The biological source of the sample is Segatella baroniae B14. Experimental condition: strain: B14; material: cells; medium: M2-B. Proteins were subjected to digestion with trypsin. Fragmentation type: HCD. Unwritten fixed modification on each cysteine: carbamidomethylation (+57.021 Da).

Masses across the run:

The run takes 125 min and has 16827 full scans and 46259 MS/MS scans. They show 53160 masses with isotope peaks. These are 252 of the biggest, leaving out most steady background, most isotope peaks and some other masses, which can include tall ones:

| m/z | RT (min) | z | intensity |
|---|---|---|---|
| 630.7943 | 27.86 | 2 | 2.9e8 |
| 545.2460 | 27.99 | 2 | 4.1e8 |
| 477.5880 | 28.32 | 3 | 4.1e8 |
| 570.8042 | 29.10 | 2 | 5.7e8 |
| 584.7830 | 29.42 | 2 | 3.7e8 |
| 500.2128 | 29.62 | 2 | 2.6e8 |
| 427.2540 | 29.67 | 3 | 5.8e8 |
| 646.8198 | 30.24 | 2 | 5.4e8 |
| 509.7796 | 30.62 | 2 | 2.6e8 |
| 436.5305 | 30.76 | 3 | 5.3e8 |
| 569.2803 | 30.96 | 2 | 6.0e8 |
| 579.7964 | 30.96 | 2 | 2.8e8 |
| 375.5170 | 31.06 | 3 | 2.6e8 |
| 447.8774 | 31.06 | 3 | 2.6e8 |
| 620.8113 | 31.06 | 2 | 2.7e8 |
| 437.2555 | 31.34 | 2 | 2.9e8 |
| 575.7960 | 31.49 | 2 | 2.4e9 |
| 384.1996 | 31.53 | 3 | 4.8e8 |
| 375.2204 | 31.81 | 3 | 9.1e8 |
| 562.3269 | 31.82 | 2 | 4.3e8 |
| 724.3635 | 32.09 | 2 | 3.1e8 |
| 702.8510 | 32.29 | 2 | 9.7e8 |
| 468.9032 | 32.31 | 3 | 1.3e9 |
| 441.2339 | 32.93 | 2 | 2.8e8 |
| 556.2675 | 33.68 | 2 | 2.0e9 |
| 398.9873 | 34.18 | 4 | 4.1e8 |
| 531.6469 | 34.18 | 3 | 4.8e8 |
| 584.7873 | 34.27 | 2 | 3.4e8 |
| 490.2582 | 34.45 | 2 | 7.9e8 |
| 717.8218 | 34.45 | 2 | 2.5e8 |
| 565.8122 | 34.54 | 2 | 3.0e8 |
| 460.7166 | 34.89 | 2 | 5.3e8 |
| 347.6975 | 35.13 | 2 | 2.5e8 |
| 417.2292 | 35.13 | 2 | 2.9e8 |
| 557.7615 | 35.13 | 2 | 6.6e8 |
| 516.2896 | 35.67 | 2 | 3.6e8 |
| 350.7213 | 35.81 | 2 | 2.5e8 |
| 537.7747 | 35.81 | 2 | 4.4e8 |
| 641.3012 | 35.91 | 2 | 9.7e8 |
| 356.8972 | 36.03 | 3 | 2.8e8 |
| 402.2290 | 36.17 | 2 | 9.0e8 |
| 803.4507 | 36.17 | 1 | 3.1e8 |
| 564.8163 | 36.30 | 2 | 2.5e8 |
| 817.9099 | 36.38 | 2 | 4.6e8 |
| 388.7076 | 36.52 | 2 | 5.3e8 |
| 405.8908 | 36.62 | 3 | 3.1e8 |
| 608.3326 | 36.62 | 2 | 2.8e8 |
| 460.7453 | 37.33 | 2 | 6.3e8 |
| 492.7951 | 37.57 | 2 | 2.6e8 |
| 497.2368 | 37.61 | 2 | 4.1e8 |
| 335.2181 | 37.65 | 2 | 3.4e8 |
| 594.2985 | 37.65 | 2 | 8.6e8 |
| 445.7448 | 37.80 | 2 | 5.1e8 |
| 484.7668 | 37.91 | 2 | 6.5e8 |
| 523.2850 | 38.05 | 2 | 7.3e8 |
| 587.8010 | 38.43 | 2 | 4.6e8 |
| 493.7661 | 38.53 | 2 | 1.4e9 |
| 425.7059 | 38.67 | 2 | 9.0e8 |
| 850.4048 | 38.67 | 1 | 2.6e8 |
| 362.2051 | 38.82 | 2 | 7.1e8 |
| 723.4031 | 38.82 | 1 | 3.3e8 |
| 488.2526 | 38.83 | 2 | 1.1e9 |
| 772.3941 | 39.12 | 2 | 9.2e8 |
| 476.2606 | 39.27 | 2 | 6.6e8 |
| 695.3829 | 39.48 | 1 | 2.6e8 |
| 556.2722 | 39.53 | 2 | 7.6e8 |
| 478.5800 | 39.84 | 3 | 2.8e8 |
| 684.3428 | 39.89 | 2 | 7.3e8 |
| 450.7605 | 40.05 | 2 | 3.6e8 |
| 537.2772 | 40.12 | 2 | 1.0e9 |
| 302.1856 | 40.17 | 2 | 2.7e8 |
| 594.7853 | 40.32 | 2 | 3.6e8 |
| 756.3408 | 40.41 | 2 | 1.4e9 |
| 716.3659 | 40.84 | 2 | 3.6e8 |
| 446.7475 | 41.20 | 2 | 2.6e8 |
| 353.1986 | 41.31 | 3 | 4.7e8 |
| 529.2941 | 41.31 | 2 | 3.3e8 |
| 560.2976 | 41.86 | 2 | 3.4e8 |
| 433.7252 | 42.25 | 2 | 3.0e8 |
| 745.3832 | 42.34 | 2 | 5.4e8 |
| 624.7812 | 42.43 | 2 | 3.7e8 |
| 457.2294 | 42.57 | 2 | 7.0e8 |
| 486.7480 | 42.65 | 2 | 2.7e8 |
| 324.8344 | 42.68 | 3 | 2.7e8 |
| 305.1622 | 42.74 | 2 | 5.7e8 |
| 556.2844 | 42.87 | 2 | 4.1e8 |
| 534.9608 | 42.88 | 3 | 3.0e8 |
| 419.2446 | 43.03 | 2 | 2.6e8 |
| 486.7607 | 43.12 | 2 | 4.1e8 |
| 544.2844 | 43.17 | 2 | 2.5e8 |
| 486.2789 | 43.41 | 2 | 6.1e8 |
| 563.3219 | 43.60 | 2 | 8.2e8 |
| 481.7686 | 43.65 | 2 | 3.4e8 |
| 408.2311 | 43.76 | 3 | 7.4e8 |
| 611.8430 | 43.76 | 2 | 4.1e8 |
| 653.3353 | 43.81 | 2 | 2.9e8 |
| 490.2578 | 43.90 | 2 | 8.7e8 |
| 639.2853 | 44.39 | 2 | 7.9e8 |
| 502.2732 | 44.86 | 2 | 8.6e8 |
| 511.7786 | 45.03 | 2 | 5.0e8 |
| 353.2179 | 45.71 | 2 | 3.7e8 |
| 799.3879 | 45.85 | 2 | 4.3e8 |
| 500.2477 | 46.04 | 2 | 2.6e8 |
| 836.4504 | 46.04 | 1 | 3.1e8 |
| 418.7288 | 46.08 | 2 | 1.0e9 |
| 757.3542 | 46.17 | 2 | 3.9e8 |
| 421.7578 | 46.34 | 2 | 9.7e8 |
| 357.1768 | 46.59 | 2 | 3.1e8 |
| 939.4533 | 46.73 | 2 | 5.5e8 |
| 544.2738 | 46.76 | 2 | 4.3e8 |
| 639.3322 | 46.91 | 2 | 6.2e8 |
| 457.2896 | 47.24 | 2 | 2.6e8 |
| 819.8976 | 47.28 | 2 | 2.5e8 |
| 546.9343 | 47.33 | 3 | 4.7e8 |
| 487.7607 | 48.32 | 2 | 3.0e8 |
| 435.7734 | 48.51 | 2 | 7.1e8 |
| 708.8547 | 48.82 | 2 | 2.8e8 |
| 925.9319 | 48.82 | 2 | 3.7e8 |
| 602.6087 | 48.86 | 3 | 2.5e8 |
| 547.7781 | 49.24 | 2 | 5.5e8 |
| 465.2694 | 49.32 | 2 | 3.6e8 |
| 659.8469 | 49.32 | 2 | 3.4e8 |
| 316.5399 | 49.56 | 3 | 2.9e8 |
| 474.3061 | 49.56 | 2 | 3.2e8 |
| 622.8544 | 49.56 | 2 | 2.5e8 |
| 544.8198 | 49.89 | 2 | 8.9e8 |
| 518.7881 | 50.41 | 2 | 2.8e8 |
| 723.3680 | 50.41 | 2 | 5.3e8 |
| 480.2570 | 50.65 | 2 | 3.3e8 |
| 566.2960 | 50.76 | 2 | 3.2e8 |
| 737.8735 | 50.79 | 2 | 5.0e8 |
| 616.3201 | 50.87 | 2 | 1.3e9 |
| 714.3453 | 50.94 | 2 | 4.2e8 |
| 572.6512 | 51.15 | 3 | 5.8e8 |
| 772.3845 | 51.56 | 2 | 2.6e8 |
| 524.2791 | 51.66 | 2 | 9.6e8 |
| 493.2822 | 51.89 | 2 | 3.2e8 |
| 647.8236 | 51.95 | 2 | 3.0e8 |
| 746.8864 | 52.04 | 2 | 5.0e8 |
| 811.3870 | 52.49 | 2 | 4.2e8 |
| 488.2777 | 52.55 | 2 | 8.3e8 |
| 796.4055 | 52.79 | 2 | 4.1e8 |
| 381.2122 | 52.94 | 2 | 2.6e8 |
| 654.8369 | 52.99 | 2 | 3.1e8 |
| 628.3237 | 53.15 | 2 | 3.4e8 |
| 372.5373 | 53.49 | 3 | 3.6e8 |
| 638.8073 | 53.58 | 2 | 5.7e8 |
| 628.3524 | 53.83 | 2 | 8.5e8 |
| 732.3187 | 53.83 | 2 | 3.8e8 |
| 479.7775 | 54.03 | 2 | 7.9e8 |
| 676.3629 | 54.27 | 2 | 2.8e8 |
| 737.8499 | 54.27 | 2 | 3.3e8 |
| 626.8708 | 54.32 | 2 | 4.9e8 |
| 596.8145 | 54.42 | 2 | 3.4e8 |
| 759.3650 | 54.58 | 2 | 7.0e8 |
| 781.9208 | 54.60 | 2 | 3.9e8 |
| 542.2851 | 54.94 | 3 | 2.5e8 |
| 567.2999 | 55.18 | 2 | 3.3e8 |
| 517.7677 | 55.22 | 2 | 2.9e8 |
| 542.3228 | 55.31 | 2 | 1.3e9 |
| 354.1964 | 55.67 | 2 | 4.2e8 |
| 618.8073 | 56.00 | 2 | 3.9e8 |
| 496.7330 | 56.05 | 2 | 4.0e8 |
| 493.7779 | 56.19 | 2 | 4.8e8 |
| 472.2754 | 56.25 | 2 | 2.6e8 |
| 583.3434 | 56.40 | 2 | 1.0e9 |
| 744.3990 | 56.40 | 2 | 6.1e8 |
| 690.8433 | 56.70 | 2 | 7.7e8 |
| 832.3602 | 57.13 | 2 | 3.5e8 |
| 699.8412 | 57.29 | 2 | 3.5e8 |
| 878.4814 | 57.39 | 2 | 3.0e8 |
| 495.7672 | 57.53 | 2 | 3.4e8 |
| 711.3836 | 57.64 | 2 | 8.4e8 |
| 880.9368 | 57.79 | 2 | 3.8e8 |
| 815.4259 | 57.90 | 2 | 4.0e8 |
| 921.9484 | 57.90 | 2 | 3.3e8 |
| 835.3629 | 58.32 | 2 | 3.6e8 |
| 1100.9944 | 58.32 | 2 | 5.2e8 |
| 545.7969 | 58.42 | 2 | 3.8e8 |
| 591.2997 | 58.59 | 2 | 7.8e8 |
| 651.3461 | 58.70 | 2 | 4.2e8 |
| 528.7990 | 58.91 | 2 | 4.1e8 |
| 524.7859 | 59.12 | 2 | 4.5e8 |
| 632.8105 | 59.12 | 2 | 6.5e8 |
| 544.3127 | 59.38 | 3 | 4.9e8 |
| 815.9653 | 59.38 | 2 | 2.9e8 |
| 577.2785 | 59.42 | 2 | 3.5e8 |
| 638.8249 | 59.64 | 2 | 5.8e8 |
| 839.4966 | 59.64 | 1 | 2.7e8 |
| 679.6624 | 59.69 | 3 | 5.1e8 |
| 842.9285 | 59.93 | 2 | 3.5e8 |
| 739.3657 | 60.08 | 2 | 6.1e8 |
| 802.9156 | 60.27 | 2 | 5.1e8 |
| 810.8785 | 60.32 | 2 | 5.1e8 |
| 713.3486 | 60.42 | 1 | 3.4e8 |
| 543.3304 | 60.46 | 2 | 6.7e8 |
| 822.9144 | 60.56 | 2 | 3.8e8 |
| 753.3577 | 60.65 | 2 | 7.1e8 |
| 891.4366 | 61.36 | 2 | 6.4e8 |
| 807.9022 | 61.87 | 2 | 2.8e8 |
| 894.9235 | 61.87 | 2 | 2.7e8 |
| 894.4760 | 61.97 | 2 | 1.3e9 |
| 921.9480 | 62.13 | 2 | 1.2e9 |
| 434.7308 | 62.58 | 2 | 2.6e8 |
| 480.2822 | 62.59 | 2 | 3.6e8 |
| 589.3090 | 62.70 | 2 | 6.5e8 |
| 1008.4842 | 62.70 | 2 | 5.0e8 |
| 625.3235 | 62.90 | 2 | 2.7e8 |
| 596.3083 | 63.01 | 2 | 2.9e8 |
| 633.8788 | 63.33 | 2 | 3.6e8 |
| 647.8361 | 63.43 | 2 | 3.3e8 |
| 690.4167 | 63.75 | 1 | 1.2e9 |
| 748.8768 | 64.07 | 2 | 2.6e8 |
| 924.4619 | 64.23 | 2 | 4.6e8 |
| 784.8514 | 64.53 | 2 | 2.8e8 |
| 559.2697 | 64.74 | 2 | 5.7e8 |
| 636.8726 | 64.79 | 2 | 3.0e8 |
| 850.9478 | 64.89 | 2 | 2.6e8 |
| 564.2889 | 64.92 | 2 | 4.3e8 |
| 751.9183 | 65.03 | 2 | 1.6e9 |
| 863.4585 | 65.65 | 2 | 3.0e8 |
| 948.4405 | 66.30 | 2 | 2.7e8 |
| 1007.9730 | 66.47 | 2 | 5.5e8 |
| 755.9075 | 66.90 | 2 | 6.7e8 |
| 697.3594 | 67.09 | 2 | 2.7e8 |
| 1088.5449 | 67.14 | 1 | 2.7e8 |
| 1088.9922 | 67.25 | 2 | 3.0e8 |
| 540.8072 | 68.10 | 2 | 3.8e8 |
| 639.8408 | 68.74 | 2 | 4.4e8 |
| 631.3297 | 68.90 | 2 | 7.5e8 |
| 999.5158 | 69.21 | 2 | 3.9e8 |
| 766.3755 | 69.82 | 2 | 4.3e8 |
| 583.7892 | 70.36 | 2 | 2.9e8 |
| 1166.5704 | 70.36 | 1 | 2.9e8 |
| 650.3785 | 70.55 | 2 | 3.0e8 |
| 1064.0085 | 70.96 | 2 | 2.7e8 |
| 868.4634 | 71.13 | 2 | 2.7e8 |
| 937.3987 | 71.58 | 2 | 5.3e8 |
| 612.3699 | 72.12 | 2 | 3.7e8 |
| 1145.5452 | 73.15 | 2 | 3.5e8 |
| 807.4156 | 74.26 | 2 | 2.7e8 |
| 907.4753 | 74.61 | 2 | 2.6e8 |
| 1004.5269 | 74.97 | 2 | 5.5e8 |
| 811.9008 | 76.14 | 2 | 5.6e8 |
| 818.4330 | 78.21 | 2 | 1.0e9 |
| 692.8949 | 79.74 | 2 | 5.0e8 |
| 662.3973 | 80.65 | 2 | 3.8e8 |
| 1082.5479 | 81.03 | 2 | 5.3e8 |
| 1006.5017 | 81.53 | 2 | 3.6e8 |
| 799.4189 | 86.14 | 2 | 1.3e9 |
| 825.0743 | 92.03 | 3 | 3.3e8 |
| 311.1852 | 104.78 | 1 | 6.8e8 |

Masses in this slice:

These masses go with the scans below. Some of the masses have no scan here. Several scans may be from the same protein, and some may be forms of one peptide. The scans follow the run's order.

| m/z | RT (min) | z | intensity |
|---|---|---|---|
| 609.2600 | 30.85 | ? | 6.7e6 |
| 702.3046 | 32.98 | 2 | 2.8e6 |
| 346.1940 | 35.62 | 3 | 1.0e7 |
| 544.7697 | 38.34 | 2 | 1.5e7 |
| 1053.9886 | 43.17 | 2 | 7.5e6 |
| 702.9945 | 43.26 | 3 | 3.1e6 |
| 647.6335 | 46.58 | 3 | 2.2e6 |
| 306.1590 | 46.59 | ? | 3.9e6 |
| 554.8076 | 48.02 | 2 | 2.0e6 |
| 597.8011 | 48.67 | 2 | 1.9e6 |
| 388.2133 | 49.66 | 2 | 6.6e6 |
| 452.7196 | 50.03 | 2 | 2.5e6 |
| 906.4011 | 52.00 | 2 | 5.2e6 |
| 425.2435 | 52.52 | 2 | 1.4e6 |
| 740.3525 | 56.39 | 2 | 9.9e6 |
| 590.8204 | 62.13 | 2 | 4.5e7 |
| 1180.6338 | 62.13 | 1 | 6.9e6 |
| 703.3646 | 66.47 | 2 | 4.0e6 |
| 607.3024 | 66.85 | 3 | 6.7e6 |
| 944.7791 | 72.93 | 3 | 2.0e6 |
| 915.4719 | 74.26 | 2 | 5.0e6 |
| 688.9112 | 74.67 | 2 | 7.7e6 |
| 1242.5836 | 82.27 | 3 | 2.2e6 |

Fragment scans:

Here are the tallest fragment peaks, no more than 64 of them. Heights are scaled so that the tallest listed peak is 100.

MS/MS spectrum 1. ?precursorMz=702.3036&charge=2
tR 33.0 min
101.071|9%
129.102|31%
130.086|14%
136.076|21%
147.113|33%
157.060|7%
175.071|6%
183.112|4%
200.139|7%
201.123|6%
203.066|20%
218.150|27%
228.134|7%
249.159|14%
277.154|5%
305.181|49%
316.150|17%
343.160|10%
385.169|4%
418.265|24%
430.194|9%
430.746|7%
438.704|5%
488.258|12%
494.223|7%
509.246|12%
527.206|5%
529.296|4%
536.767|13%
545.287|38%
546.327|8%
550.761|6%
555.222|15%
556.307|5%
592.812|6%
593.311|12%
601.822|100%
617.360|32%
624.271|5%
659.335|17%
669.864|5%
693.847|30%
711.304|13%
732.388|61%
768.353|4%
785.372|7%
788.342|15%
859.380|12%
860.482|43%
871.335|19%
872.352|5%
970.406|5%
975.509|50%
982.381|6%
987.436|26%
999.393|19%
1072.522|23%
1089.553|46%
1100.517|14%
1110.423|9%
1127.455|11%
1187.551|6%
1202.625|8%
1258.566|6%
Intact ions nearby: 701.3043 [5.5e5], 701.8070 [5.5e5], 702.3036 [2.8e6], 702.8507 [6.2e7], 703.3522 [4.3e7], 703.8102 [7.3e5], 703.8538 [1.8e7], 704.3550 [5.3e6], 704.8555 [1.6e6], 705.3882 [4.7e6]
Ion assignments:
ion	m/z
y(4)	509.246
y(5) +D	624.271
y(6) +S	711.304
y(7) +C	871.335
y(8) +Q	999.393
y(9) +Q	1127.455
b(2) +LY	277.154
y(9)-NH3	1110.423
y(9)-H2O++	555.222
a(2)	249.159
immonium Q	101.071
immonium Y	136.076
Proposed peptide: LYQQCSDYNGR
Conf.: highly likely
Alternative assignments: n/a
From: Putative xylanase (PBR_0285, D8DV06, Segatella baroniae)
Looks chimeric with: SDLNDKDAQLSAK [z=2] - y(1) 147.113, b(2) 203.066, y(2) 218.150, y(3) 305.181, b(3) 316.150, y(4) 418.265, b(4) 430.194, y(5) 546.327, y(6) 617.360, y(7) 732.388, b(7) 788.342, b(8) 859.380, y(8) 860.482, y(9) 975.509, b(9) 987.436, y(10) 1089.553, b(10) 1100.517, b(11) 1187.551

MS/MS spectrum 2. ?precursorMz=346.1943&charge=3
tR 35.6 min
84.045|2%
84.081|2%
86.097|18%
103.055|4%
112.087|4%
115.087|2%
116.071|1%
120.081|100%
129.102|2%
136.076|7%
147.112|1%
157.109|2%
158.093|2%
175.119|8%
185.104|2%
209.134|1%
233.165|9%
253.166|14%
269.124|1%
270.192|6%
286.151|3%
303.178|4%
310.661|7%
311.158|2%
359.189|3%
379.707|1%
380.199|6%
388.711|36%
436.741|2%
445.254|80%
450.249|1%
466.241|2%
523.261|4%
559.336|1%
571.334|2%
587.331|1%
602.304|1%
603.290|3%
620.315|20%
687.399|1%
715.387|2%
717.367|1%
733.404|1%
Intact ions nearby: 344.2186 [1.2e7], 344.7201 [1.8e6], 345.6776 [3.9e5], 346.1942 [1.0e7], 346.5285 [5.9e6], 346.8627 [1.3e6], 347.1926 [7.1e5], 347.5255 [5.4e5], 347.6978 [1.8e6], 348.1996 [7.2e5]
Ion assignments:
ion	m/z
y(1) +R	175.119
y(2) +Q	303.178
y(3) +Y	466.241
y(4) +G	523.261
y(5) +P	620.315
y(5)++	310.661
y(6)++ +R	388.711
y(7)++ +I	445.254
b(3)++ +FIR	209.134
b(5) +PG	571.334
y(1)-H2O	157.109
y(1)-NH3	158.093
y(2)-NH3	286.151
y(5)-NH3	603.290
y(6)-NH3++	380.199
y(7)-NH3++	436.741
b(6)-NH3	717.367
b(6)-NH3++	359.189
a(2)	233.165
int. IR	270.192
immonium Q-NH3	84.045
immonium L/I	86.097
immonium R-NH3	112.087
immonium F	120.081
immonium Y	136.076
Proposed peptide: FIRPGYQR
Conf.: almost certain
Alternative assignments: n/a
From: Putative xylanase (PBR_0285, D8DV06, Segatella baroniae)

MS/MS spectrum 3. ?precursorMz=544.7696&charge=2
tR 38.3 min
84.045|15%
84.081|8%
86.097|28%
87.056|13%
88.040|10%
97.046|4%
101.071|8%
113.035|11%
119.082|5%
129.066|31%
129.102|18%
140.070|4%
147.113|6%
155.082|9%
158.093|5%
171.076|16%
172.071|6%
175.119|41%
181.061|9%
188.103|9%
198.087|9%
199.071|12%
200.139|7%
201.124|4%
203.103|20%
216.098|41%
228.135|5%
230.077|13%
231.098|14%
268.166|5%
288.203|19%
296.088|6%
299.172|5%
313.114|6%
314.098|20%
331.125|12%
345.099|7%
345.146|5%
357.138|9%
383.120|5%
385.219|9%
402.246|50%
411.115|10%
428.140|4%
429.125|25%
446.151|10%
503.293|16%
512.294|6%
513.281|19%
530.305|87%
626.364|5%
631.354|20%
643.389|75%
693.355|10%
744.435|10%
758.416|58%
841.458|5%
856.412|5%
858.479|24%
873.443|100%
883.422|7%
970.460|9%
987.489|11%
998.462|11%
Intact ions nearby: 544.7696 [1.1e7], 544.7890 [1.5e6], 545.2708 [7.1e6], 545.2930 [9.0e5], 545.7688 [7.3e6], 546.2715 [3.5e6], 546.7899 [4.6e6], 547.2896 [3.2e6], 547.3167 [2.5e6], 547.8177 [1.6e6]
Ion assignments:
ion	m/z
y(1) +R	175.119
y(2) +I	288.203
y(3) +N	402.246
y(4) +Q	530.305
y(5) +L	643.389
y(6) +D	758.416
y(7) +D	873.443
y(8) +N	987.489
b(2) +TN	216.098
b(3) +D	331.125
b(4) +D	446.151
y(1)-NH3	158.093
y(3)-NH3	385.219
y(4)-H2O	512.294
y(4)-NH3	513.281
y(5)-NH3	626.364
y(7)-NH3	856.412
y(8)-NH3	970.460
b(2)-H2O	198.087
b(2)-NH3	199.071
b(3)-H2O	313.114
b(3)-NH3	314.098
b(4)-H2O	428.140
b(4)-NH3	429.125
a(2)	188.103
int. NI-CO	200.139
int. NI	228.135
int. ND	230.077
immonium Q-NH3	84.045
immonium L/I	86.097
immonium N	87.056
immonium D	88.040
immonium Q	101.071
Proposed peptide: TNDDLQNIR
Conf.: almost certain
Alternative assignments: n/a
From: Putative xylanase (PBR_0285, D8DV06, Segatella baroniae)
Looks chimeric with: TENLQTNLR [z=2] - b(2) 231.098, y(4) 503.293, y(5) 631.354, y(6) 744.435, y(7) 858.479

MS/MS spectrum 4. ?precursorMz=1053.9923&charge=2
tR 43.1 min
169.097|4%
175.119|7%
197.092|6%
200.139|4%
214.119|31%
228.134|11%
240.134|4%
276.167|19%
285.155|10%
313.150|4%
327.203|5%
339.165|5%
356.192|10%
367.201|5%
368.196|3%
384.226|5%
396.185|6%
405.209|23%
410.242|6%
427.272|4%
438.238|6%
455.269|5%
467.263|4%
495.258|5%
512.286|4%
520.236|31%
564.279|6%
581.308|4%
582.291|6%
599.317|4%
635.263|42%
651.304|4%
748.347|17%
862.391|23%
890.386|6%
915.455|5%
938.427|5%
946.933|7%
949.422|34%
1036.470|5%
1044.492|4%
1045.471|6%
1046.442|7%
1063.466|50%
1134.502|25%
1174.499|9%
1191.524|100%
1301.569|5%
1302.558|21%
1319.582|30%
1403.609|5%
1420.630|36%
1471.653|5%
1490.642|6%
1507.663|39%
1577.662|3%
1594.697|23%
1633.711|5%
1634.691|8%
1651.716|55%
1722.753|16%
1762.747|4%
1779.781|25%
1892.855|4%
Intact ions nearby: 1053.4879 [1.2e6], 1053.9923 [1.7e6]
Ion assignments:
ion	m/z
y(1) +R	175.119
y(2) +T	276.167
y(3) +E	405.209
y(4) +D	520.236
y(5) +D	635.263
y(6) +I	748.347
y(7) +N	862.391
y(8) +S	949.422
y(9) +N	1063.466
y(10) +A	1134.502
y(11) +G	1191.524
y(12) +Q	1319.582
y(13) +T	1420.630
y(14) +S	1507.663
y(15) +S	1594.697
y(16) +G	1651.716
y(17) +A	1722.753
y(18) +G	1779.781
y(18)++	890.386
y(19) +L	1892.855
y(19)++	946.933
b(2) +VN	214.119
b(3) +L	327.203
b(4) +G	384.226
b(6) +AG	512.286
b(7) +S	599.317
b(10) +STQ	915.455
y(9)-NH3	1046.442
y(11)-NH3	1174.499
y(12)-H2O	1301.569
y(12)-NH3	1302.558
y(13)-NH3	1403.609
y(14)-NH3	1490.642
y(15)-NH3	1577.662
y(16)-H2O	1633.711
y(16)-NH3	1634.691
y(18)-NH3	1762.747
y(19)-NH3++	938.427
b(2)-NH3	197.092
b(4)-NH3	367.201
b(5)-NH3	438.238
b(6)-NH3	495.258
b(7)-H2O	581.308
b(7)-NH3	582.291
precursor-H2O++	1044.492
int. NL-CO	200.139
int. NL	228.134
int. NLG	285.155
int. NLGA	356.192
Proposed peptide: VNLGAGSSTQGANSNIDDETR selected as M+1
Conf.: almost certain
Alternative assignments: n/a
From: Putative xylanase (PBR_0285, D8DV06, Segatella baroniae)

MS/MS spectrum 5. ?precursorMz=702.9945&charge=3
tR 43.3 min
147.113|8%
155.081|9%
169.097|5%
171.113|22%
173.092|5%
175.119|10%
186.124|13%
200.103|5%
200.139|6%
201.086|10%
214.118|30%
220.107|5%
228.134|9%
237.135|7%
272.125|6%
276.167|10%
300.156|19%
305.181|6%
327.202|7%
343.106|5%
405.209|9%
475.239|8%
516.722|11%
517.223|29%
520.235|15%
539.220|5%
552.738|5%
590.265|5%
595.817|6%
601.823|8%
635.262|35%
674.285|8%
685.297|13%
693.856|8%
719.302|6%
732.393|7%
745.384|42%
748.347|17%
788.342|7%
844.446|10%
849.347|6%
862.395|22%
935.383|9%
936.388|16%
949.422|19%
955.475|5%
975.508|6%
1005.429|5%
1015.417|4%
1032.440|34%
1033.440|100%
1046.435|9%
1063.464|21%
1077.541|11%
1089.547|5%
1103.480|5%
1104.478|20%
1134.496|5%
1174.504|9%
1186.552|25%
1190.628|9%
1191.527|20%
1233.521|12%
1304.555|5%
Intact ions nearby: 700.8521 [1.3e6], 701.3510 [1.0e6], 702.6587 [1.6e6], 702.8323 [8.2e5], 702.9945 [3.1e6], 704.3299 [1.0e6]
Ion assignments:
ion	m/z
y(1) +R	175.119
y(2) +T	276.167
y(3) +E	405.209
y(4) +D	520.235
y(5) +D	635.262
y(6) +I	748.347
y(7) +N	862.395
y(8) +S	949.422
y(9) +N	1063.464
y(10) +A	1134.496
y(11) +G	1191.527
b(2) +VN	214.118
b(3) +L	327.202
y(9)-NH3	1046.435
y(11)-NH3	1174.504
a(2)	186.124
Proposed peptide: VNLGAGSSTQGANSNIDDETR selected as M+1
Conf.: almost certain
Alternative assignments: n/a
From: Putative xylanase (PBR_0285, D8DV06, Segatella baroniae)

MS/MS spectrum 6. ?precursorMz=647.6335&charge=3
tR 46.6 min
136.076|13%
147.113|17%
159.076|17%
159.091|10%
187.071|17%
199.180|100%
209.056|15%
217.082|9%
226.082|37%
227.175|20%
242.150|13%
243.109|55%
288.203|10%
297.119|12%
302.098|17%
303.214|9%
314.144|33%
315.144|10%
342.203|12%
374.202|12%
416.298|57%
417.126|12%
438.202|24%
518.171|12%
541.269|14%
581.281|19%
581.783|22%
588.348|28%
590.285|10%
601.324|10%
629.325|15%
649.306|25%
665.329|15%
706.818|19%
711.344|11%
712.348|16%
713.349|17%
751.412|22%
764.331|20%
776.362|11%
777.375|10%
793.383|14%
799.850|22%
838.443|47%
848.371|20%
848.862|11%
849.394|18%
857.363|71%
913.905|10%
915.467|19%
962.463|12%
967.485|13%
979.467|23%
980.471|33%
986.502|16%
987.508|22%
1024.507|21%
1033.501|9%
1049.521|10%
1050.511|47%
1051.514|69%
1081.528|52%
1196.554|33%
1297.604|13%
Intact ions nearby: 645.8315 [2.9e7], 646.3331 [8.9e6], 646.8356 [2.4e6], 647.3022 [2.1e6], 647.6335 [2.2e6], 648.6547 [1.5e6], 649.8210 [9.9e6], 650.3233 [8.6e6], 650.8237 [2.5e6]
Ion assignments:
ion	m/z
y(1) +K	147.113
y(2) +R	303.214
y(3) +I	416.298
y(5) +GD	588.348
y(6) +Y	751.412
y(7) +S	838.443
y(8) +E	967.485
y(9) +G	1024.507
y(10) +G	1081.528
y(10)++	541.269
y(11) +D	1196.554
y(12) +T	1297.604
y(12)++	649.306
y(13)++ +D	706.818
y(14)++ +D	764.331
y(15)++ +A	799.850
y(16)++ +D	857.363
y(17)++ +I	913.905
b(2) +LI	227.175
b(3) +D	342.203
a(2)	199.180
int. DA-CO	159.076
int. DA	187.071
int. DT	217.082
int. DAD	302.098
int. DADD	417.126
immonium Y	136.076
Proposed peptide: LIDADDTDGGESYGDIRK selected as M+1
Conf.: almost certain
Alternative assignments: n/a
From: Putative xylanase (PBR_0285, D8DV06, Segatella baroniae)

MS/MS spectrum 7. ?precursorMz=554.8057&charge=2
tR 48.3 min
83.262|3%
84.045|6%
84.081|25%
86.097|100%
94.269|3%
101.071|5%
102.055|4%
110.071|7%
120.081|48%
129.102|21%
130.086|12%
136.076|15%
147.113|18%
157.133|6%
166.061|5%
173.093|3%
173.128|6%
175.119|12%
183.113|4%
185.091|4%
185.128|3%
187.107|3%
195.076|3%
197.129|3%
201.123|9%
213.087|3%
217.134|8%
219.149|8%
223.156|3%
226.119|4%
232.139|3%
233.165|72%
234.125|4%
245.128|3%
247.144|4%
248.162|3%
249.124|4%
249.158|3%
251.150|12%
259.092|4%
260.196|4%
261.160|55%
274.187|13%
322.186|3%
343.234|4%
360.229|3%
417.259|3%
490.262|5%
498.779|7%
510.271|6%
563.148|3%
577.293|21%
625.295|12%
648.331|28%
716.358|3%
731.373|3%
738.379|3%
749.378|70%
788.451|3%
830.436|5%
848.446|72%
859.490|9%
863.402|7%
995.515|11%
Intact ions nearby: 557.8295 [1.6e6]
Ion assignments:
ion	m/z
y(1) +R	175.119
y(2) +V	274.187
y(4) +SE	490.262
y(5) +S	577.293
y(6) +A	648.331
y(7) +T	749.378
y(8) +V	848.446
y(9) +F	995.515
b(2) +IF	261.160
b(3) +V	360.229
y(7)-H2O	731.373
y(8)-H2O	830.436
a(2)	233.165
int. TA	173.093
int. VT-CO	173.128
int. VT-H2O	183.113
int. VT	201.123
int. FV-CO	219.149
int. FV	247.144
immonium E-H2O	84.045
immonium L/I	86.097
immonium E	102.055
immonium F	120.081
Proposed peptide: IFVTASSEVR
Conf.: almost certain
Alternative assignments: n/a
From: Cytidylate kinase (cmk, D8DVM4, Segatella baroniae)

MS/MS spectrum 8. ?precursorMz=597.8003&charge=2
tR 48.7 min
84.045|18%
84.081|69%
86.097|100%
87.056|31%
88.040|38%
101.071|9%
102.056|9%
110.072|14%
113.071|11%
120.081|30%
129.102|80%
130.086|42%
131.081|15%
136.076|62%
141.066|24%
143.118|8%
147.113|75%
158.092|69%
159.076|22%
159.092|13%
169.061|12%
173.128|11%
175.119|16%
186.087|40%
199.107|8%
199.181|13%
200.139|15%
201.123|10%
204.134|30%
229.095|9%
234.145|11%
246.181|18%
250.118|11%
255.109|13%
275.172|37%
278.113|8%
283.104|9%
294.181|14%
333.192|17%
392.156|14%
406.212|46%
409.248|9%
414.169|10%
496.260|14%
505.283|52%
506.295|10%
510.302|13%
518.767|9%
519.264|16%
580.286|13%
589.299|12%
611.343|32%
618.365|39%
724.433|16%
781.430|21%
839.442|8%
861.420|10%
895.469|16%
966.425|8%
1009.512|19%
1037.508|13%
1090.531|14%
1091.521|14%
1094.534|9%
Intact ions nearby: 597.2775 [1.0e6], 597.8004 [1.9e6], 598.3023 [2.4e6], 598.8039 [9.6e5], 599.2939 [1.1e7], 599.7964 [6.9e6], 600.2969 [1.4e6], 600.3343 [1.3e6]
Ion assignments:
ion	m/z
y(1) +K	147.113
y(2) +G	204.134
y(3) +A	275.172
y(4) +M	406.212
y(5) +V	505.283
y(6) +I	618.365
y(7) +Y	781.430
y(8) +N	895.469
y(9) +N	1009.512
b(2) +NA	186.087
b(4) +NN	414.169
y(1)-H2O	129.102
y(1)-NH3	130.086
b(2)-NH3	169.061
b(3)-NH3	283.104
a(1)	87.056
a(2)	158.092
int. NN	229.095
int. NY-CO	250.118
int. NY	278.113
int. NNY	392.156
immonium K-NH3	84.081
immonium L/I	86.097
immonium Y	136.076
Proposed peptide: NANNYIVMAGK
Conf.: almost certain
Alternative assignments: n/a
From: Nitroreductase family protein (PBR_2643, D8DX20, Segatella baroniae)

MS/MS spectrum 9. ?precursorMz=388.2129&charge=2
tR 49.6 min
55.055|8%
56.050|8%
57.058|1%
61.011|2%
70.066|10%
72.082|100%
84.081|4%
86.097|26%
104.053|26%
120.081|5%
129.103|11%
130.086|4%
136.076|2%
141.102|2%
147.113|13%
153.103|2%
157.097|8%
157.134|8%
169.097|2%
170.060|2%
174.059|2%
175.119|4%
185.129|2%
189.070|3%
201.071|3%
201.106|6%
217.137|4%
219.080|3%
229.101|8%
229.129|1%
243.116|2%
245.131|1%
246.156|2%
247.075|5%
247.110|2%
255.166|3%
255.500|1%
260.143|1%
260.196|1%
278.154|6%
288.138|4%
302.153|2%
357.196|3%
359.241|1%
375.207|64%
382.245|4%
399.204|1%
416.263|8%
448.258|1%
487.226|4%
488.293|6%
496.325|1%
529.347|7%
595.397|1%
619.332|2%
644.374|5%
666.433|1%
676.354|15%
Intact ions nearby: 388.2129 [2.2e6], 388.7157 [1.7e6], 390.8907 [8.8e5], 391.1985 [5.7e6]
Ion assignments:
ion	m/z
y(1) +R	175.119
y(2) +A	246.156
y(3) +I	359.241
y(4) +G	416.263
y(5) +L	529.347
y(6) +D	644.374
b(2) +MD	247.075
y(2)-NH3	229.129
a(2)	219.080
immonium L/I	86.097
immonium M	104.053
Proposed peptide: MDLGIAR
Conf.: highly likely
Alternative assignments: n/a
From: Nitroreductase family protein (PBR_2643, D8DX20, Segatella baroniae)

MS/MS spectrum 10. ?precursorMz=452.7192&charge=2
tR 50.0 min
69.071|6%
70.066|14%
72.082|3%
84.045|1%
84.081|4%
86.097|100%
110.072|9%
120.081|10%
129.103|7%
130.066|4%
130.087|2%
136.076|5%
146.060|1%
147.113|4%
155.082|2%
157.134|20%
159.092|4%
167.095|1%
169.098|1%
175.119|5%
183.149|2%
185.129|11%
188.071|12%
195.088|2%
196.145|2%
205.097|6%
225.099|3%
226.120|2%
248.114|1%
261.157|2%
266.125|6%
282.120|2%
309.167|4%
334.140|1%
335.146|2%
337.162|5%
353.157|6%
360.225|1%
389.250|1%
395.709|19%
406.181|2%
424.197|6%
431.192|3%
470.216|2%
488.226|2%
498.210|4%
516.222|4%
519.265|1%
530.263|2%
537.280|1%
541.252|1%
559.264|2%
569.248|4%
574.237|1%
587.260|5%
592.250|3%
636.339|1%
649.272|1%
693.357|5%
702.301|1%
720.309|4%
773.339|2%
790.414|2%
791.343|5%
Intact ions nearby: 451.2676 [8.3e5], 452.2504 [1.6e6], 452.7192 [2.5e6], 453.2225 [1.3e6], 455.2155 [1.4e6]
Ion assignments:
ion	m/z
y(1) +W	205.097
y(4) +HSY	592.250
y(5) +G	649.272
y(6) +A	720.309
y(7) +A	791.343
b(2) +IA	185.129
b(6)	537.280
y(4)-H2O	574.237
y(6)-H2O	702.301
y(7)-H2O	773.339
b(6)-H2O	519.265
a(2)	157.134
int. GH	195.088
int. HS	225.099
int. AGH	266.125
int. GHS	282.120
int. AAGH	337.162
int. AGHS	353.157
immonium L/I	86.097
immonium H	110.072
immonium Y	136.076
immonium W	159.092
Proposed peptide: IAAGHSYW
Conf.: highly likely
Alternative assignments: n/a
From: Putative xylanase (PBR_0285, D8DV06, Segatella baroniae)

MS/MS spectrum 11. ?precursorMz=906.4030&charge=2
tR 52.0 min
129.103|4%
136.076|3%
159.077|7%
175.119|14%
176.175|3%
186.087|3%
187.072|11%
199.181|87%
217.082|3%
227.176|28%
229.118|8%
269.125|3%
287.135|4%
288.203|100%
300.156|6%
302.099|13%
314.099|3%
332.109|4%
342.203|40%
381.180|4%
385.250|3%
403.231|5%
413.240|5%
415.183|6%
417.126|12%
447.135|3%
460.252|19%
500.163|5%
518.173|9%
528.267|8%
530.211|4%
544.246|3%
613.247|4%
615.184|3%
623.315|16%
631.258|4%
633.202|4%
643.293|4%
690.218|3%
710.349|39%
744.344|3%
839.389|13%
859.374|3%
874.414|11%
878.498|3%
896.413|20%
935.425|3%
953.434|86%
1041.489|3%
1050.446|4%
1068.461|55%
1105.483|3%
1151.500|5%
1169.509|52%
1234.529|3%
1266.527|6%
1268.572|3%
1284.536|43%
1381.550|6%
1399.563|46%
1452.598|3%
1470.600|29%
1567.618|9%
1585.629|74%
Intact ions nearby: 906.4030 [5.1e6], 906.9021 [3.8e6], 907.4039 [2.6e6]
Ion assignments:
ion	m/z
y(1) +R	175.119
y(2) +I	288.203
y(3) +D	403.231
y(4) +G	460.252
y(5) +Y	623.315
y(6) +S	710.349
y(7) +E	839.389
y(8) +G	896.413
y(9) +G	953.434
y(10) +D	1068.461
y(11) +T	1169.509
y(12) +D	1284.536
y(13) +D	1399.563
y(14) +A	1470.600
y(15) +D	1585.629
b(2) +LI	227.176
b(3) +D	342.203
b(4) +A	413.240
b(5) +D	528.267
b(6) +D	643.293
b(7) +T	744.344
b(8) +D	859.374
y(9)-H2O	935.425
y(10)-H2O	1050.446
y(11)-H2O	1151.500
y(12)-H2O	1266.527
y(13)-H2O	1381.550
y(14)-H2O	1452.598
y(15)-H2O	1567.618
a(2)	199.181
int. DA-CO	159.077
int. DA	187.072
int. DT	217.082
int. ID	229.118
int. IDA	300.156
int. DAD	302.099
int. DDT-H2O	314.099
int. DDT	332.109
int. IDAD	415.183
int. DADD	417.126
int. DDTD	447.135
immonium Y	136.076
Proposed peptide: LIDADDTDGGESYGDIR
Conf.: almost certain
Alternative assignments: n/a
From: Putative xylanase (PBR_0285, D8DV06, Segatella baroniae)

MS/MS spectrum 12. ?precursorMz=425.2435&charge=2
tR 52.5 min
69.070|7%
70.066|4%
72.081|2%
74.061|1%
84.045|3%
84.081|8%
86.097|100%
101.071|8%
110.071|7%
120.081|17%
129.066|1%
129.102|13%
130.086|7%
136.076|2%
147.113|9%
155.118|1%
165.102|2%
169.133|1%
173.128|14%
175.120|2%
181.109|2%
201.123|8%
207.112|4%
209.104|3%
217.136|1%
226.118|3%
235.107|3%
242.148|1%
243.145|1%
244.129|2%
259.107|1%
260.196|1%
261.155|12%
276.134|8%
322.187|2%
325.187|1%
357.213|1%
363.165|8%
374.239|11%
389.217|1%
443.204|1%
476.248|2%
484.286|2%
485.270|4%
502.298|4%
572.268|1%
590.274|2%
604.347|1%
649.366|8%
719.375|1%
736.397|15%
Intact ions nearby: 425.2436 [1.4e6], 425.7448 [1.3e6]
Ion assignments:
ion	m/z
y(1) +K	147.113
y(2) +N	261.155
y(3) +L	374.239
y(4) +Q	502.298
y(5) +F	649.366
y(5)++	325.187
y(6) +S	736.397
b(2) +IS	201.123
b(4) +FQ	476.248
y(1)-H2O	129.102
y(1)-NH3	130.086
y(2)-H2O	243.145
y(2)-NH3	244.129
y(3)-NH3	357.213
y(4)-H2O	484.286
y(4)-NH3	485.270
y(6)-NH3	719.375
a(2)	173.128
int. SF-CO	207.112
int. SF	235.107
int. QL	242.148
int. FQ	276.134
int. SFQ	363.165
int. FQL	389.217
immonium Q-NH3	84.045
immonium K-NH3	84.081
immonium L/I	86.097
immonium Q	101.071
immonium F	120.081
Proposed peptide: ISFQLNK
Conf.: almost certain
Alternative assignments: n/a
From: Cytidylate kinase (cmk, D8DVM4, Segatella baroniae)

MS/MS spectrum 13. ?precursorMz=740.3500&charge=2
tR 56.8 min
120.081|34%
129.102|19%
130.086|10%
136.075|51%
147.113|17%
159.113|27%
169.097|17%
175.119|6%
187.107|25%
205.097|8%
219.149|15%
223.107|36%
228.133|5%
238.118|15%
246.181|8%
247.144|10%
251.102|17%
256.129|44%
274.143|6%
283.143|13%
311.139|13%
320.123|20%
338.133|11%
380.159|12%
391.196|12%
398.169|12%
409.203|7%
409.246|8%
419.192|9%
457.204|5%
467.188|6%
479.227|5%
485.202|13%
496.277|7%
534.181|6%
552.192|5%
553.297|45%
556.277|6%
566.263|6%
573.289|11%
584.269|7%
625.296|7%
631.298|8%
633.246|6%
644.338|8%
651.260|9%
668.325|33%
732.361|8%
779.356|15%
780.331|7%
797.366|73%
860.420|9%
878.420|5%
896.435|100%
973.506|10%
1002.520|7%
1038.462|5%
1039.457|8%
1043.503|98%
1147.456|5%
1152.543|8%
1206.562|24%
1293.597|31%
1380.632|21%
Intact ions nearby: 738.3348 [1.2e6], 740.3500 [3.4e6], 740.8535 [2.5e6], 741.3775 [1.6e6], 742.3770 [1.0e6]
Ion assignments:
ion	m/z
y(1) +K	147.113
y(2) +V	246.181
y(3) +Y	409.246
y(4) +S	496.277
y(5) +G	553.297
y(6) +N(+0.98)	668.325
y(7) +E	797.366
y(8) +V	896.435
y(9) +F	1043.503
y(10) +Y	1206.562
y(11) +S	1293.597
y(12) +S	1380.632
b(2) +VS	187.107
b(3) +S	274.143
b(5) +YF	584.269
y(1)-H2O	129.102
y(1)-NH3	130.086
y(7)-H2O	779.356
y(8)-H2O	878.420
b(2)-H2O	169.097
b(3)-H2O	256.129
b(4)-H2O	419.192
b(5)-H2O	566.263
a(2)	159.113
a(5)	556.277
int. FV-CO	219.149
int. SY-CO	223.107
int. FV	247.144
int. SY	251.102
int. YF-CO	283.143
int. YF	311.139
int. SSY-H2O	320.123
int. SSY	338.133
int. SYF-H2O	380.159
int. SYF	398.169
int. SSYF	485.202
immonium F	120.081
immonium Y	136.075
Proposed peptide: VSSYFVEN(+0.98)GSYVK
Conf.: almost certain
Alternative assignments: n/a
From: TonB-dependent outer membrane receptor (PBR_2400, D8DUK7, Segatella baroniae)

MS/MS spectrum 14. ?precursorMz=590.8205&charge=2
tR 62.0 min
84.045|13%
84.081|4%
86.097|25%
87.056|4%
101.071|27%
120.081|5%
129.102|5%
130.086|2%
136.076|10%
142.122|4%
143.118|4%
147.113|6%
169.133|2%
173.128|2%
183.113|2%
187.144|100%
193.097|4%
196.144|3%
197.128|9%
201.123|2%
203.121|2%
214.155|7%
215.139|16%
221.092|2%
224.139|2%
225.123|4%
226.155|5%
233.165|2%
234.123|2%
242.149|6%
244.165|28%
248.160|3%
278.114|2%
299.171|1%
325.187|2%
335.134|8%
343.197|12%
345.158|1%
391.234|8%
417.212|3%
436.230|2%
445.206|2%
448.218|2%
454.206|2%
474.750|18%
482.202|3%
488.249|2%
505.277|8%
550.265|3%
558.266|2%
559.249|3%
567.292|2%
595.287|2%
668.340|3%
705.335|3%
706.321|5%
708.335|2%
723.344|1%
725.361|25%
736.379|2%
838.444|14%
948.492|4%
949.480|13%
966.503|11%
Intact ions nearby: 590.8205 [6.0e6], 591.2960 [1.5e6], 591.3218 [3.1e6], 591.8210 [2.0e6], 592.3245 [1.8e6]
Ion assignments:
ion	m/z
y(1) +K	147.113
y(2) +P	244.165
y(3) +F	391.234
y(4) +N	505.277
y(5) +Y	668.340
y(6) +G	725.361
y(7) +L	838.444
y(8) +Q	966.503
b(2) +TI	215.139
b(3) +Q	343.197
y(1)-H2O	129.102
y(1)-NH3	130.086
y(2)-H2O	226.155
y(4)-NH3	488.249
y(6)-NH3	708.335
y(8)-NH3	949.480
b(2)-H2O	197.128
b(3)-H2O	325.187
a(2)	187.144
int. GY-CO	193.097
int. IQ-CO	214.155
int. GY	221.092
int. IQ	242.149
int. YN	278.114
int. QLG	299.171
int. GYN	335.134
int. LGYN	448.218
int. GYNF	482.202
immonium Q-NH3	84.045
immonium K-NH3	84.081
immonium L/I	86.097
immonium N	87.056
immonium Q	101.071
immonium F	120.081
immonium Y	136.076
Proposed peptide: TIQLGYNFPK
Conf.: almost certain
Alternative assignments: n/a
From: TonB-dependent outer membrane receptor (PBR_2400, D8DUK7, Segatella baroniae)

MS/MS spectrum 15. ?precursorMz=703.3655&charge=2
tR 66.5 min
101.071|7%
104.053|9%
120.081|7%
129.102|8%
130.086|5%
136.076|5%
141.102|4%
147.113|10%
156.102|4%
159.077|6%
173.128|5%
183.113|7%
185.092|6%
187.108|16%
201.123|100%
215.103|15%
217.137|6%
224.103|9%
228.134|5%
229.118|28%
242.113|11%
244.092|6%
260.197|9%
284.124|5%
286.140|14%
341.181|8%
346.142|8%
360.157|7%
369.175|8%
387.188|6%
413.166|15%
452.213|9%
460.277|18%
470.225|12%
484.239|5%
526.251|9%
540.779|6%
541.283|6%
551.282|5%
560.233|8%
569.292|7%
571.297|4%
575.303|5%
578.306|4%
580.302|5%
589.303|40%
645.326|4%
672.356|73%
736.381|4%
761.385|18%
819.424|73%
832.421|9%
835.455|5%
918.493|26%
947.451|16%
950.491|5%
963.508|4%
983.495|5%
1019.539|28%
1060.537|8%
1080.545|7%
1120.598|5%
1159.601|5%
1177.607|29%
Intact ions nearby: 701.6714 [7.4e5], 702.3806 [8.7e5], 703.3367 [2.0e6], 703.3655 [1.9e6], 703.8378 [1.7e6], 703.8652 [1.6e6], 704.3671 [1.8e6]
Ion assignments:
ion	m/z
y(1) +K	147.113
y(2) +L	260.197
y(4) +AE	460.277
y(5) +D	575.303
y(6) +P	672.356
y(7) +F	819.424
y(8) +V	918.493
y(9) +T	1019.539
y(10) +T	1120.598
y(11) +G	1177.607
y(11)++	589.303
b(2) +DI	229.118
b(3) +G	286.140
b(4) +T	387.188
y(1)-H2O	129.102
y(1)-NH3	130.086
y(11)-H2O	1159.601
y(11)-H2O++	580.302
b(4)-H2O	369.175
b(5)-H2O	470.225
b(6)-H2O	569.292
a(2)	201.123
int. GT	159.077
int. PDA	284.124
int. FPD	360.157
int. PDAE	413.166
int. PDAEL	526.251
immonium F	120.081
Proposed peptide: DIGTTVFPDAELK
Conf.: almost certain
Alternative assignments: n/a
From: Cytidylate kinase (cmk, D8DVM4, Segatella baroniae)
Looks chimeric with: DVMLDAPSALDMK [z=2] - b(2) 215.103, b(3) 346.142, y(7) 761.385, y(8) 832.421, y(9) 947.451, y(10) 1060.537

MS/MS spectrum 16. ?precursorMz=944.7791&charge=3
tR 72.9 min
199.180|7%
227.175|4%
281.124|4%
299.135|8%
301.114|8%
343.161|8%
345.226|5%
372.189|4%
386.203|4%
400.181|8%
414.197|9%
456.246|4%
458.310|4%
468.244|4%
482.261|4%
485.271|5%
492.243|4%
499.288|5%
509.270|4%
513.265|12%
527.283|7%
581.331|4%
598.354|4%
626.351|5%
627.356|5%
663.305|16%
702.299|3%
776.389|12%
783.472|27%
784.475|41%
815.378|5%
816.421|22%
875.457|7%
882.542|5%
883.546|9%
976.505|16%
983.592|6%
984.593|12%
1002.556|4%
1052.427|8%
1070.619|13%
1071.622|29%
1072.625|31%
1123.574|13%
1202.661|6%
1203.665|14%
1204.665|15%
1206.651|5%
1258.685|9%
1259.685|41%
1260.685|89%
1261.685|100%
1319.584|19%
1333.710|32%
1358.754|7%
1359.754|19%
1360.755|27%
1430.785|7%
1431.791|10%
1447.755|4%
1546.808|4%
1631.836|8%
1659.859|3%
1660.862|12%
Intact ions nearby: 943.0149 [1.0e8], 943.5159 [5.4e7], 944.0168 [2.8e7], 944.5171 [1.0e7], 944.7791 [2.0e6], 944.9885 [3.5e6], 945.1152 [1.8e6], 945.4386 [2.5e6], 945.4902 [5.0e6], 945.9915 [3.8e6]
Ion assignments:
ion	m/z
y(9)	1052.427
y(12) +PAV	1319.584
b(2) +LL	227.175
y(3)-H2O	372.189
a(2)	199.180
Proposed peptide: LLNAWTPTNMGSNIPAVSTMDNNNEK
Conf.: about even
Alternative assignments: n/a
From: TonB-dependent outer membrane receptor (PBR_2400, D8DUK7, Segatella baroniae), if the peptide is right
Looks chimeric with: TGVPSNPLFTVIGNGSNSK [z=2] - y(5) 492.243, y(7) 663.305, y(8) 776.389, y(9) 875.457, y(10) 976.505, y(11) 1123.574, y(13) 1333.710, y(14) 1447.755, y(16) 1631.836

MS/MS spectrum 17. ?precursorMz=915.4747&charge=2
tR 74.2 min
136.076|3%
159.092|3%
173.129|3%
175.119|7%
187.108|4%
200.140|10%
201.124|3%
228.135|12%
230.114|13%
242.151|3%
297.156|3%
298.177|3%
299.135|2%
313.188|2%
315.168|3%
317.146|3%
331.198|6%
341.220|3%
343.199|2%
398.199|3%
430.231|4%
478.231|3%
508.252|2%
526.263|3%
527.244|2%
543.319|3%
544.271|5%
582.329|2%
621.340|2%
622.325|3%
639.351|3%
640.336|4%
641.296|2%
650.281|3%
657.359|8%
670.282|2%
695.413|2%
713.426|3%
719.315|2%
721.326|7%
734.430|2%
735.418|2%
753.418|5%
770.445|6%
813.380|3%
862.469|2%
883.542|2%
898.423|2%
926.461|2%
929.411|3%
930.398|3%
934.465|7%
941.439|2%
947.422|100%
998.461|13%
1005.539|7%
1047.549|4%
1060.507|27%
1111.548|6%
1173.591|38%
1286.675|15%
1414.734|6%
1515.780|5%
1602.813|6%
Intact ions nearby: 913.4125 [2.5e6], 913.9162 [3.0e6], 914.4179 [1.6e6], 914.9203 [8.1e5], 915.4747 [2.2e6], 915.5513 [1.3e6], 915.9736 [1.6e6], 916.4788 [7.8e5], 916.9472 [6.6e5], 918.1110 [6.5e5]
Ion assignments:
ion	m/z
y(1) +R	175.119
y(6)	721.326
y(8) +PE	947.422
y(9) +I	1060.507
y(10) +L	1173.591
y(11) +I	1286.675
y(12) +Q	1414.734
y(13) +T	1515.780
y(14) +S	1602.813
b(2) +NL	228.135
b(3) +S	315.168
b(5) +TQ	544.271
b(6) +I	657.359
b(7) +L	770.445
y(8)-H2O	929.411
y(8)-NH3	930.398
b(3)-H2O	297.156
b(5)-H2O	526.263
b(5)-NH3	527.244
b(6)-H2O	639.351
b(6)-NH3	640.336
b(7)-NH3	753.418
a(2)	200.140
int. LS-CO	173.129
int. LS	201.124
int. TQ	230.114
int. QI	242.151
int. STQ-H2O	299.135
int. STQ	317.146
int. TQI	343.199
int. LSTQ	430.231
immonium W	159.092
Proposed peptide: NLSTQILIPEASSWDR
Conf.: almost certain
Alternative assignments: n/a
From: Putative xylanase (PBR_0285, D8DV06, Segatella baroniae)

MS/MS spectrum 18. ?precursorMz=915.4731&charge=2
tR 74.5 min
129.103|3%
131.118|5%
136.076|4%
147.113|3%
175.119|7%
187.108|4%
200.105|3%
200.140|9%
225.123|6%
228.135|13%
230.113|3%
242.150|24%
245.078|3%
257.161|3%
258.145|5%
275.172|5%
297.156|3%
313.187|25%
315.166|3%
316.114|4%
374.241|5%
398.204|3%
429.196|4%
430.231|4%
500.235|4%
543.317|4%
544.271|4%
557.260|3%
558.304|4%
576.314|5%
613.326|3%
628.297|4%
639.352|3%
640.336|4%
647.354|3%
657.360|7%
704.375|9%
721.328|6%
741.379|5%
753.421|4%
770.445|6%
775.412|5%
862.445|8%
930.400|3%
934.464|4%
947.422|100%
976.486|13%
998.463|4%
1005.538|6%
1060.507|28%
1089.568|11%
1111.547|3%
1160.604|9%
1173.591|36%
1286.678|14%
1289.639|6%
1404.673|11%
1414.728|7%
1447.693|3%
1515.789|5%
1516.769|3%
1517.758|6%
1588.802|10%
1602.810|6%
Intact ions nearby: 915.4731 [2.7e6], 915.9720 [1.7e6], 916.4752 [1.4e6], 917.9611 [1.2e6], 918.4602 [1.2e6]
Same precursor as scan 17 and at about the same time. Shared peaks include that scan's y(6), y(8), y(9), y(10), y(11), y(12), y(13) and y(14).
Ion assignments:
ion	m/z
y(1) +R	175.119
y(6)	721.328
y(8) +PE	947.422
y(9) +I	1060.507
y(10) +L	1173.591
y(11) +I	1286.678
y(12) +Q	1414.728
y(13) +T	1515.789
y(14) +S	1602.810
b(2) +NL	228.135
b(3) +S	315.166
b(5) +TQ	544.271
b(6) +I	657.360
b(7) +L	770.445
y(8)-NH3	930.400
b(3)-H2O	297.156
b(4)-H2O	398.204
b(6)-H2O	639.352
b(6)-NH3	640.336
b(7)-NH3	753.421
a(2)	200.140
int. TQ	230.113
int. QI	242.150
int. LSTQ	430.231
Proposed peptide: NLSTQILIPEASSWDR
Conf.: almost certain
Alternative assignments: n/a
From: Putative xylanase (PBR_0285, D8DV06, Segatella baroniae)

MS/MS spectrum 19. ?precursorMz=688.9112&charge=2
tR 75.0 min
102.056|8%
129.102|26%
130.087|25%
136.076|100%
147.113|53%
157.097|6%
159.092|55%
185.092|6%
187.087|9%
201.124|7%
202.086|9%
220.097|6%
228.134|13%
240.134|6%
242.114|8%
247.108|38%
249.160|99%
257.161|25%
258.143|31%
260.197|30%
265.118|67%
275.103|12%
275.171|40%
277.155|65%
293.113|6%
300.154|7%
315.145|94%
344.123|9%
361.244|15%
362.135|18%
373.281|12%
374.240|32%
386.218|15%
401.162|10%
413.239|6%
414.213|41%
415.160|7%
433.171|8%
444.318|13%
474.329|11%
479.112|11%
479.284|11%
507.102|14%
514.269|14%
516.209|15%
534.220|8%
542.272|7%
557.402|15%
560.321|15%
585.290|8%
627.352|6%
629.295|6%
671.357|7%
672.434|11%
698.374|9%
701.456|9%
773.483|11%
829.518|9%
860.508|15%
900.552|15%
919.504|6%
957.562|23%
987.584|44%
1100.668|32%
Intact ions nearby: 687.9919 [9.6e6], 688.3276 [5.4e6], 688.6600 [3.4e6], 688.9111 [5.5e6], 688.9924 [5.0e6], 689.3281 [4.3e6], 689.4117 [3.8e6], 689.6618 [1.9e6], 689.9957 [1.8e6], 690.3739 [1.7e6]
Ion assignments:
ion	m/z
y(1) +K	147.113
y(2) +I	260.197
y(3) +T	361.244
y(4) +L	474.329
y(6) +NL	701.456
y(7) +Q	829.518
y(8) +A	900.552
y(9) +S	987.584
y(10) +L	1100.668
b(2) +IY	277.155
y(1)-H2O	129.102
y(1)-NH3	130.087
a(2)	249.160
immonium Y	136.076
Proposed peptide: IYLSAQNLLTIK
Conf.: almost certain
Alternative assignments: n/a
From: TonB-dependent outer membrane receptor (PBR_2400, D8DUK7, Segatella baroniae)

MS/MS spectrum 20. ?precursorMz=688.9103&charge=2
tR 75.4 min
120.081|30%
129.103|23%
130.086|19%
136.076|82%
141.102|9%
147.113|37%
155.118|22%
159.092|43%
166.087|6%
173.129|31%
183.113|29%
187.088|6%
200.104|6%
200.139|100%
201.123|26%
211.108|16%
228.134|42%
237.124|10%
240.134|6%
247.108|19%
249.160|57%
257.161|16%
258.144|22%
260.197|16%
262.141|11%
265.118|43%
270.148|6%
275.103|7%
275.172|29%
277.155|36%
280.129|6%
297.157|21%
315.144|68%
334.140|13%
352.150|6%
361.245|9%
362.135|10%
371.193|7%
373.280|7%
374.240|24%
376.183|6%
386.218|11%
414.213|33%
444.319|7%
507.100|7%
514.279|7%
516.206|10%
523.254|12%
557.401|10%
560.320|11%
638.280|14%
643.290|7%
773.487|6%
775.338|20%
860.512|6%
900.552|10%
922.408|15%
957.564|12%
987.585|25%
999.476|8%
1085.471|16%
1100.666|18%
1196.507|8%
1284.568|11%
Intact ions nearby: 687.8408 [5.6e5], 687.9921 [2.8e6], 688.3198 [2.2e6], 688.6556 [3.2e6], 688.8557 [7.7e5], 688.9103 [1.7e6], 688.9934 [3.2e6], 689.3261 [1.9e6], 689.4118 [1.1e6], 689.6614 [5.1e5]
Same precursor as scan 19 and at about the same time. Recurring here: scan 19's b(2), y(1), y(2), y(3), y(8), y(9) and y(10).
Ion assignments:
ion	m/z
y(1) +K	147.113
y(2) +I	260.197
y(3) +T	361.245
y(8)	900.552
y(9) +S	987.585
y(10) +L	1100.666
b(2) +IY	277.155
y(1)-H2O	129.103
y(1)-NH3	130.086
a(2)	249.160
immonium Y	136.076
Proposed peptide: IYLSAQNLLTIK
Conf.: almost certain
Alternative assignments: n/a
From: TonB-dependent outer membrane receptor (PBR_2400, D8DUK7, Segatella baroniae)
Looks chimeric with: NLSLSTYAQYFHDFNDK [z=3] - b(2) 228.134, y(2) 262.141, y(3) 376.183, y(4) 523.254, y(5) 638.280, y(6) 775.338, y(7) 922.408, y(8) 1085.471, y(10) 1284.568

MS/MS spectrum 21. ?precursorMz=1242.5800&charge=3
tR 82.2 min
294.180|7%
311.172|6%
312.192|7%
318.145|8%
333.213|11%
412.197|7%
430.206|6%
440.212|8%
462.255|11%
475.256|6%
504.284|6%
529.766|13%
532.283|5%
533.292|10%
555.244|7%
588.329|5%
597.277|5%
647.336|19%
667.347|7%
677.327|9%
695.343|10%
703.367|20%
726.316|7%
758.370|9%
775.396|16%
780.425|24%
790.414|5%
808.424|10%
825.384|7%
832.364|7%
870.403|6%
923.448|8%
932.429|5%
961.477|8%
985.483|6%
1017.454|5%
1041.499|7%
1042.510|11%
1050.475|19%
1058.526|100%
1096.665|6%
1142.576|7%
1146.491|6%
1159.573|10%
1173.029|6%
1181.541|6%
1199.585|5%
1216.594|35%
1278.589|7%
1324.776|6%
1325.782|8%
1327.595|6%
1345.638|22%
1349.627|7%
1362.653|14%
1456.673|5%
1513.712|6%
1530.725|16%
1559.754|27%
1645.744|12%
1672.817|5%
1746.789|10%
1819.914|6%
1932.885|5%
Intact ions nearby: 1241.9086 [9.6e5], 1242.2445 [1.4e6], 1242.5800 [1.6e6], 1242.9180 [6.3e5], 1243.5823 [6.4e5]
Ion assignments:
ion	m/z
y(3) +VSK	333.213
y(4) +E	462.255
y(5) +A	533.292
y(6) +N	647.336
y(7) +Q	775.396
y(8) +W	961.477
y(9) +P	1058.526
y(9)++	529.766
y(10) +T	1159.573
y(11) +G	1216.594
y(12) +E	1345.638
y(15) +DGQ	1645.744
y(16) +T	1746.789
y(17) +W	1932.885
y(21)++	1181.541
b(3) +GYP	318.145
b(6) +ITY	695.343
b(7) +I	808.424
b(8) +D	923.448
b(12)	1362.653
y(7)-NH3	758.370
y(9)-NH3	1041.499
y(13)-NH3	1456.673
y(21)-NH3++	1173.029
b(6)-H2O	677.327
b(7)-H2O	790.414
b(14)-NH3	1513.712
a(6)	667.347
a(7)	780.425
int. PIT-H2O	294.180
int. PVN	311.172
int. PIT	312.192
int. PWQ	412.197
int. PAFN	430.206
int. PVNE	440.212
int. YPIT	475.256
int. PWQNA	597.277
int. PITYID	703.367
int. PWQNAE	726.316
y(9)-NH3 M+1	1042.510
Proposed peptide: GYPITYIDPVNEPAFNWTDGQEGTPWQNAEVSK selected as M+2
Conf.: almost certain
Alternative assignments: n/a
From: Putative xylanase (PBR_0285, D8DV06, Segatella baroniae)

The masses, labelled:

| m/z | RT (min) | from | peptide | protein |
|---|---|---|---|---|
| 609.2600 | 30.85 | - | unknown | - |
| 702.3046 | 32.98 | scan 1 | LYQQCSDYNGR | Putative xylanase (D8DV06) |
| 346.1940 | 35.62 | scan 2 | FIRPGYQR | Putative xylanase (D8DV06) |
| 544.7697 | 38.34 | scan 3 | TNDDLQNIR | Putative xylanase (D8DV06) |
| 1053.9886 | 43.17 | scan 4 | VNLGAGSSTQGANSNIDDETR selected as M+1 | Putative xylanase (D8DV06) |
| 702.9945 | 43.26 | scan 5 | VNLGAGSSTQGANSNIDDETR selected as M+1 | Putative xylanase (D8DV06) |
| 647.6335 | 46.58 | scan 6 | LIDADDTDGGESYGDIRK selected as M+1 | Putative xylanase (D8DV06) |
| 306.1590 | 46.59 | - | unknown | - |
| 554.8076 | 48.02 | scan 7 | IFVTASSEVR | cmk |
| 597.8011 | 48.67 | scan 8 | NANNYIVMAGK | Nitroreductase family protein (D8DX20) |
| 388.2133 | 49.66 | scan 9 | MDLGIAR | Nitroreductase family protein (D8DX20) |
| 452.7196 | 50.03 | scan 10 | IAAGHSYW | Putative xylanase (D8DV06) |
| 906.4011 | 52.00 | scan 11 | LIDADDTDGGESYGDIR | Putative xylanase (D8DV06) |
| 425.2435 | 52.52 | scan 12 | ISFQLNK | cmk |
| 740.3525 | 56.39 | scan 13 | VSSYFVEN(+0.98)GSYVK | TonB-dependent outer membrane receptor (D8DUK7) |
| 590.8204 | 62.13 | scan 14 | TIQLGYNFPK | TonB-dependent outer membrane receptor (D8DUK7) |
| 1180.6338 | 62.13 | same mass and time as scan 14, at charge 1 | TIQLGYNFPK | TonB-dependent outer membrane receptor (D8DUK7) |
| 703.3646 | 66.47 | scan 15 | DIGTTVFPDAELK | cmk |
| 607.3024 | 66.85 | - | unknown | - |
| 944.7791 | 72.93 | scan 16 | LLNAWTPTNMGSNIPAVSTMDNNNEK (uncertain) | TonB-dependent outer membrane receptor (D8DUK7), if the peptide is right |
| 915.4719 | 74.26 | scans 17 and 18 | NLSTQILIPEASSWDR | Putative xylanase (D8DV06) |
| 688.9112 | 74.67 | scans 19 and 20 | IYLSAQNLLTIK | TonB-dependent outer membrane receptor (D8DUK7) |
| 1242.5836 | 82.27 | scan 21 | GYPITYIDPVNEPAFNWTDGQEGTPWQNAEVSK selected as M+2 | Putative xylanase (D8DV06) |

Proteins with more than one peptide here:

- Scans 1, 2, 3, 4, 5, 6, 10, 11, 17, 18 and 21: 9 peptides of Putative xylanase (PBR_0285, D8DV06, Segatella baroniae). These scans cover residues 87-107, 194-226, 239-265, 292-299, 303-311, 397-414 and 433-440 of its 582 residues.
- Scans 7, 12 and 15: 3 peptides of Cytidylate kinase (cmk, D8DVM4, Segatella baroniae). These scans cover residues 71-77 and 136-158 of its 230 residues.
- Scans 8 and 9: 2 peptides of Nitroreductase family protein (PBR_2643, D8DX20, Segatella baroniae). These scans cover residues 66-76 and 207-213 of its 228 residues.
- Scans 13, 14, 19 and 20: 3 peptides of TonB-dependent outer membrane receptor (PBR_2400, D8DUK7, Segatella baroniae). These scans cover residues 945-957, 960-969 and 982-993 of its 1023 residues. Scan 16 may belong here too.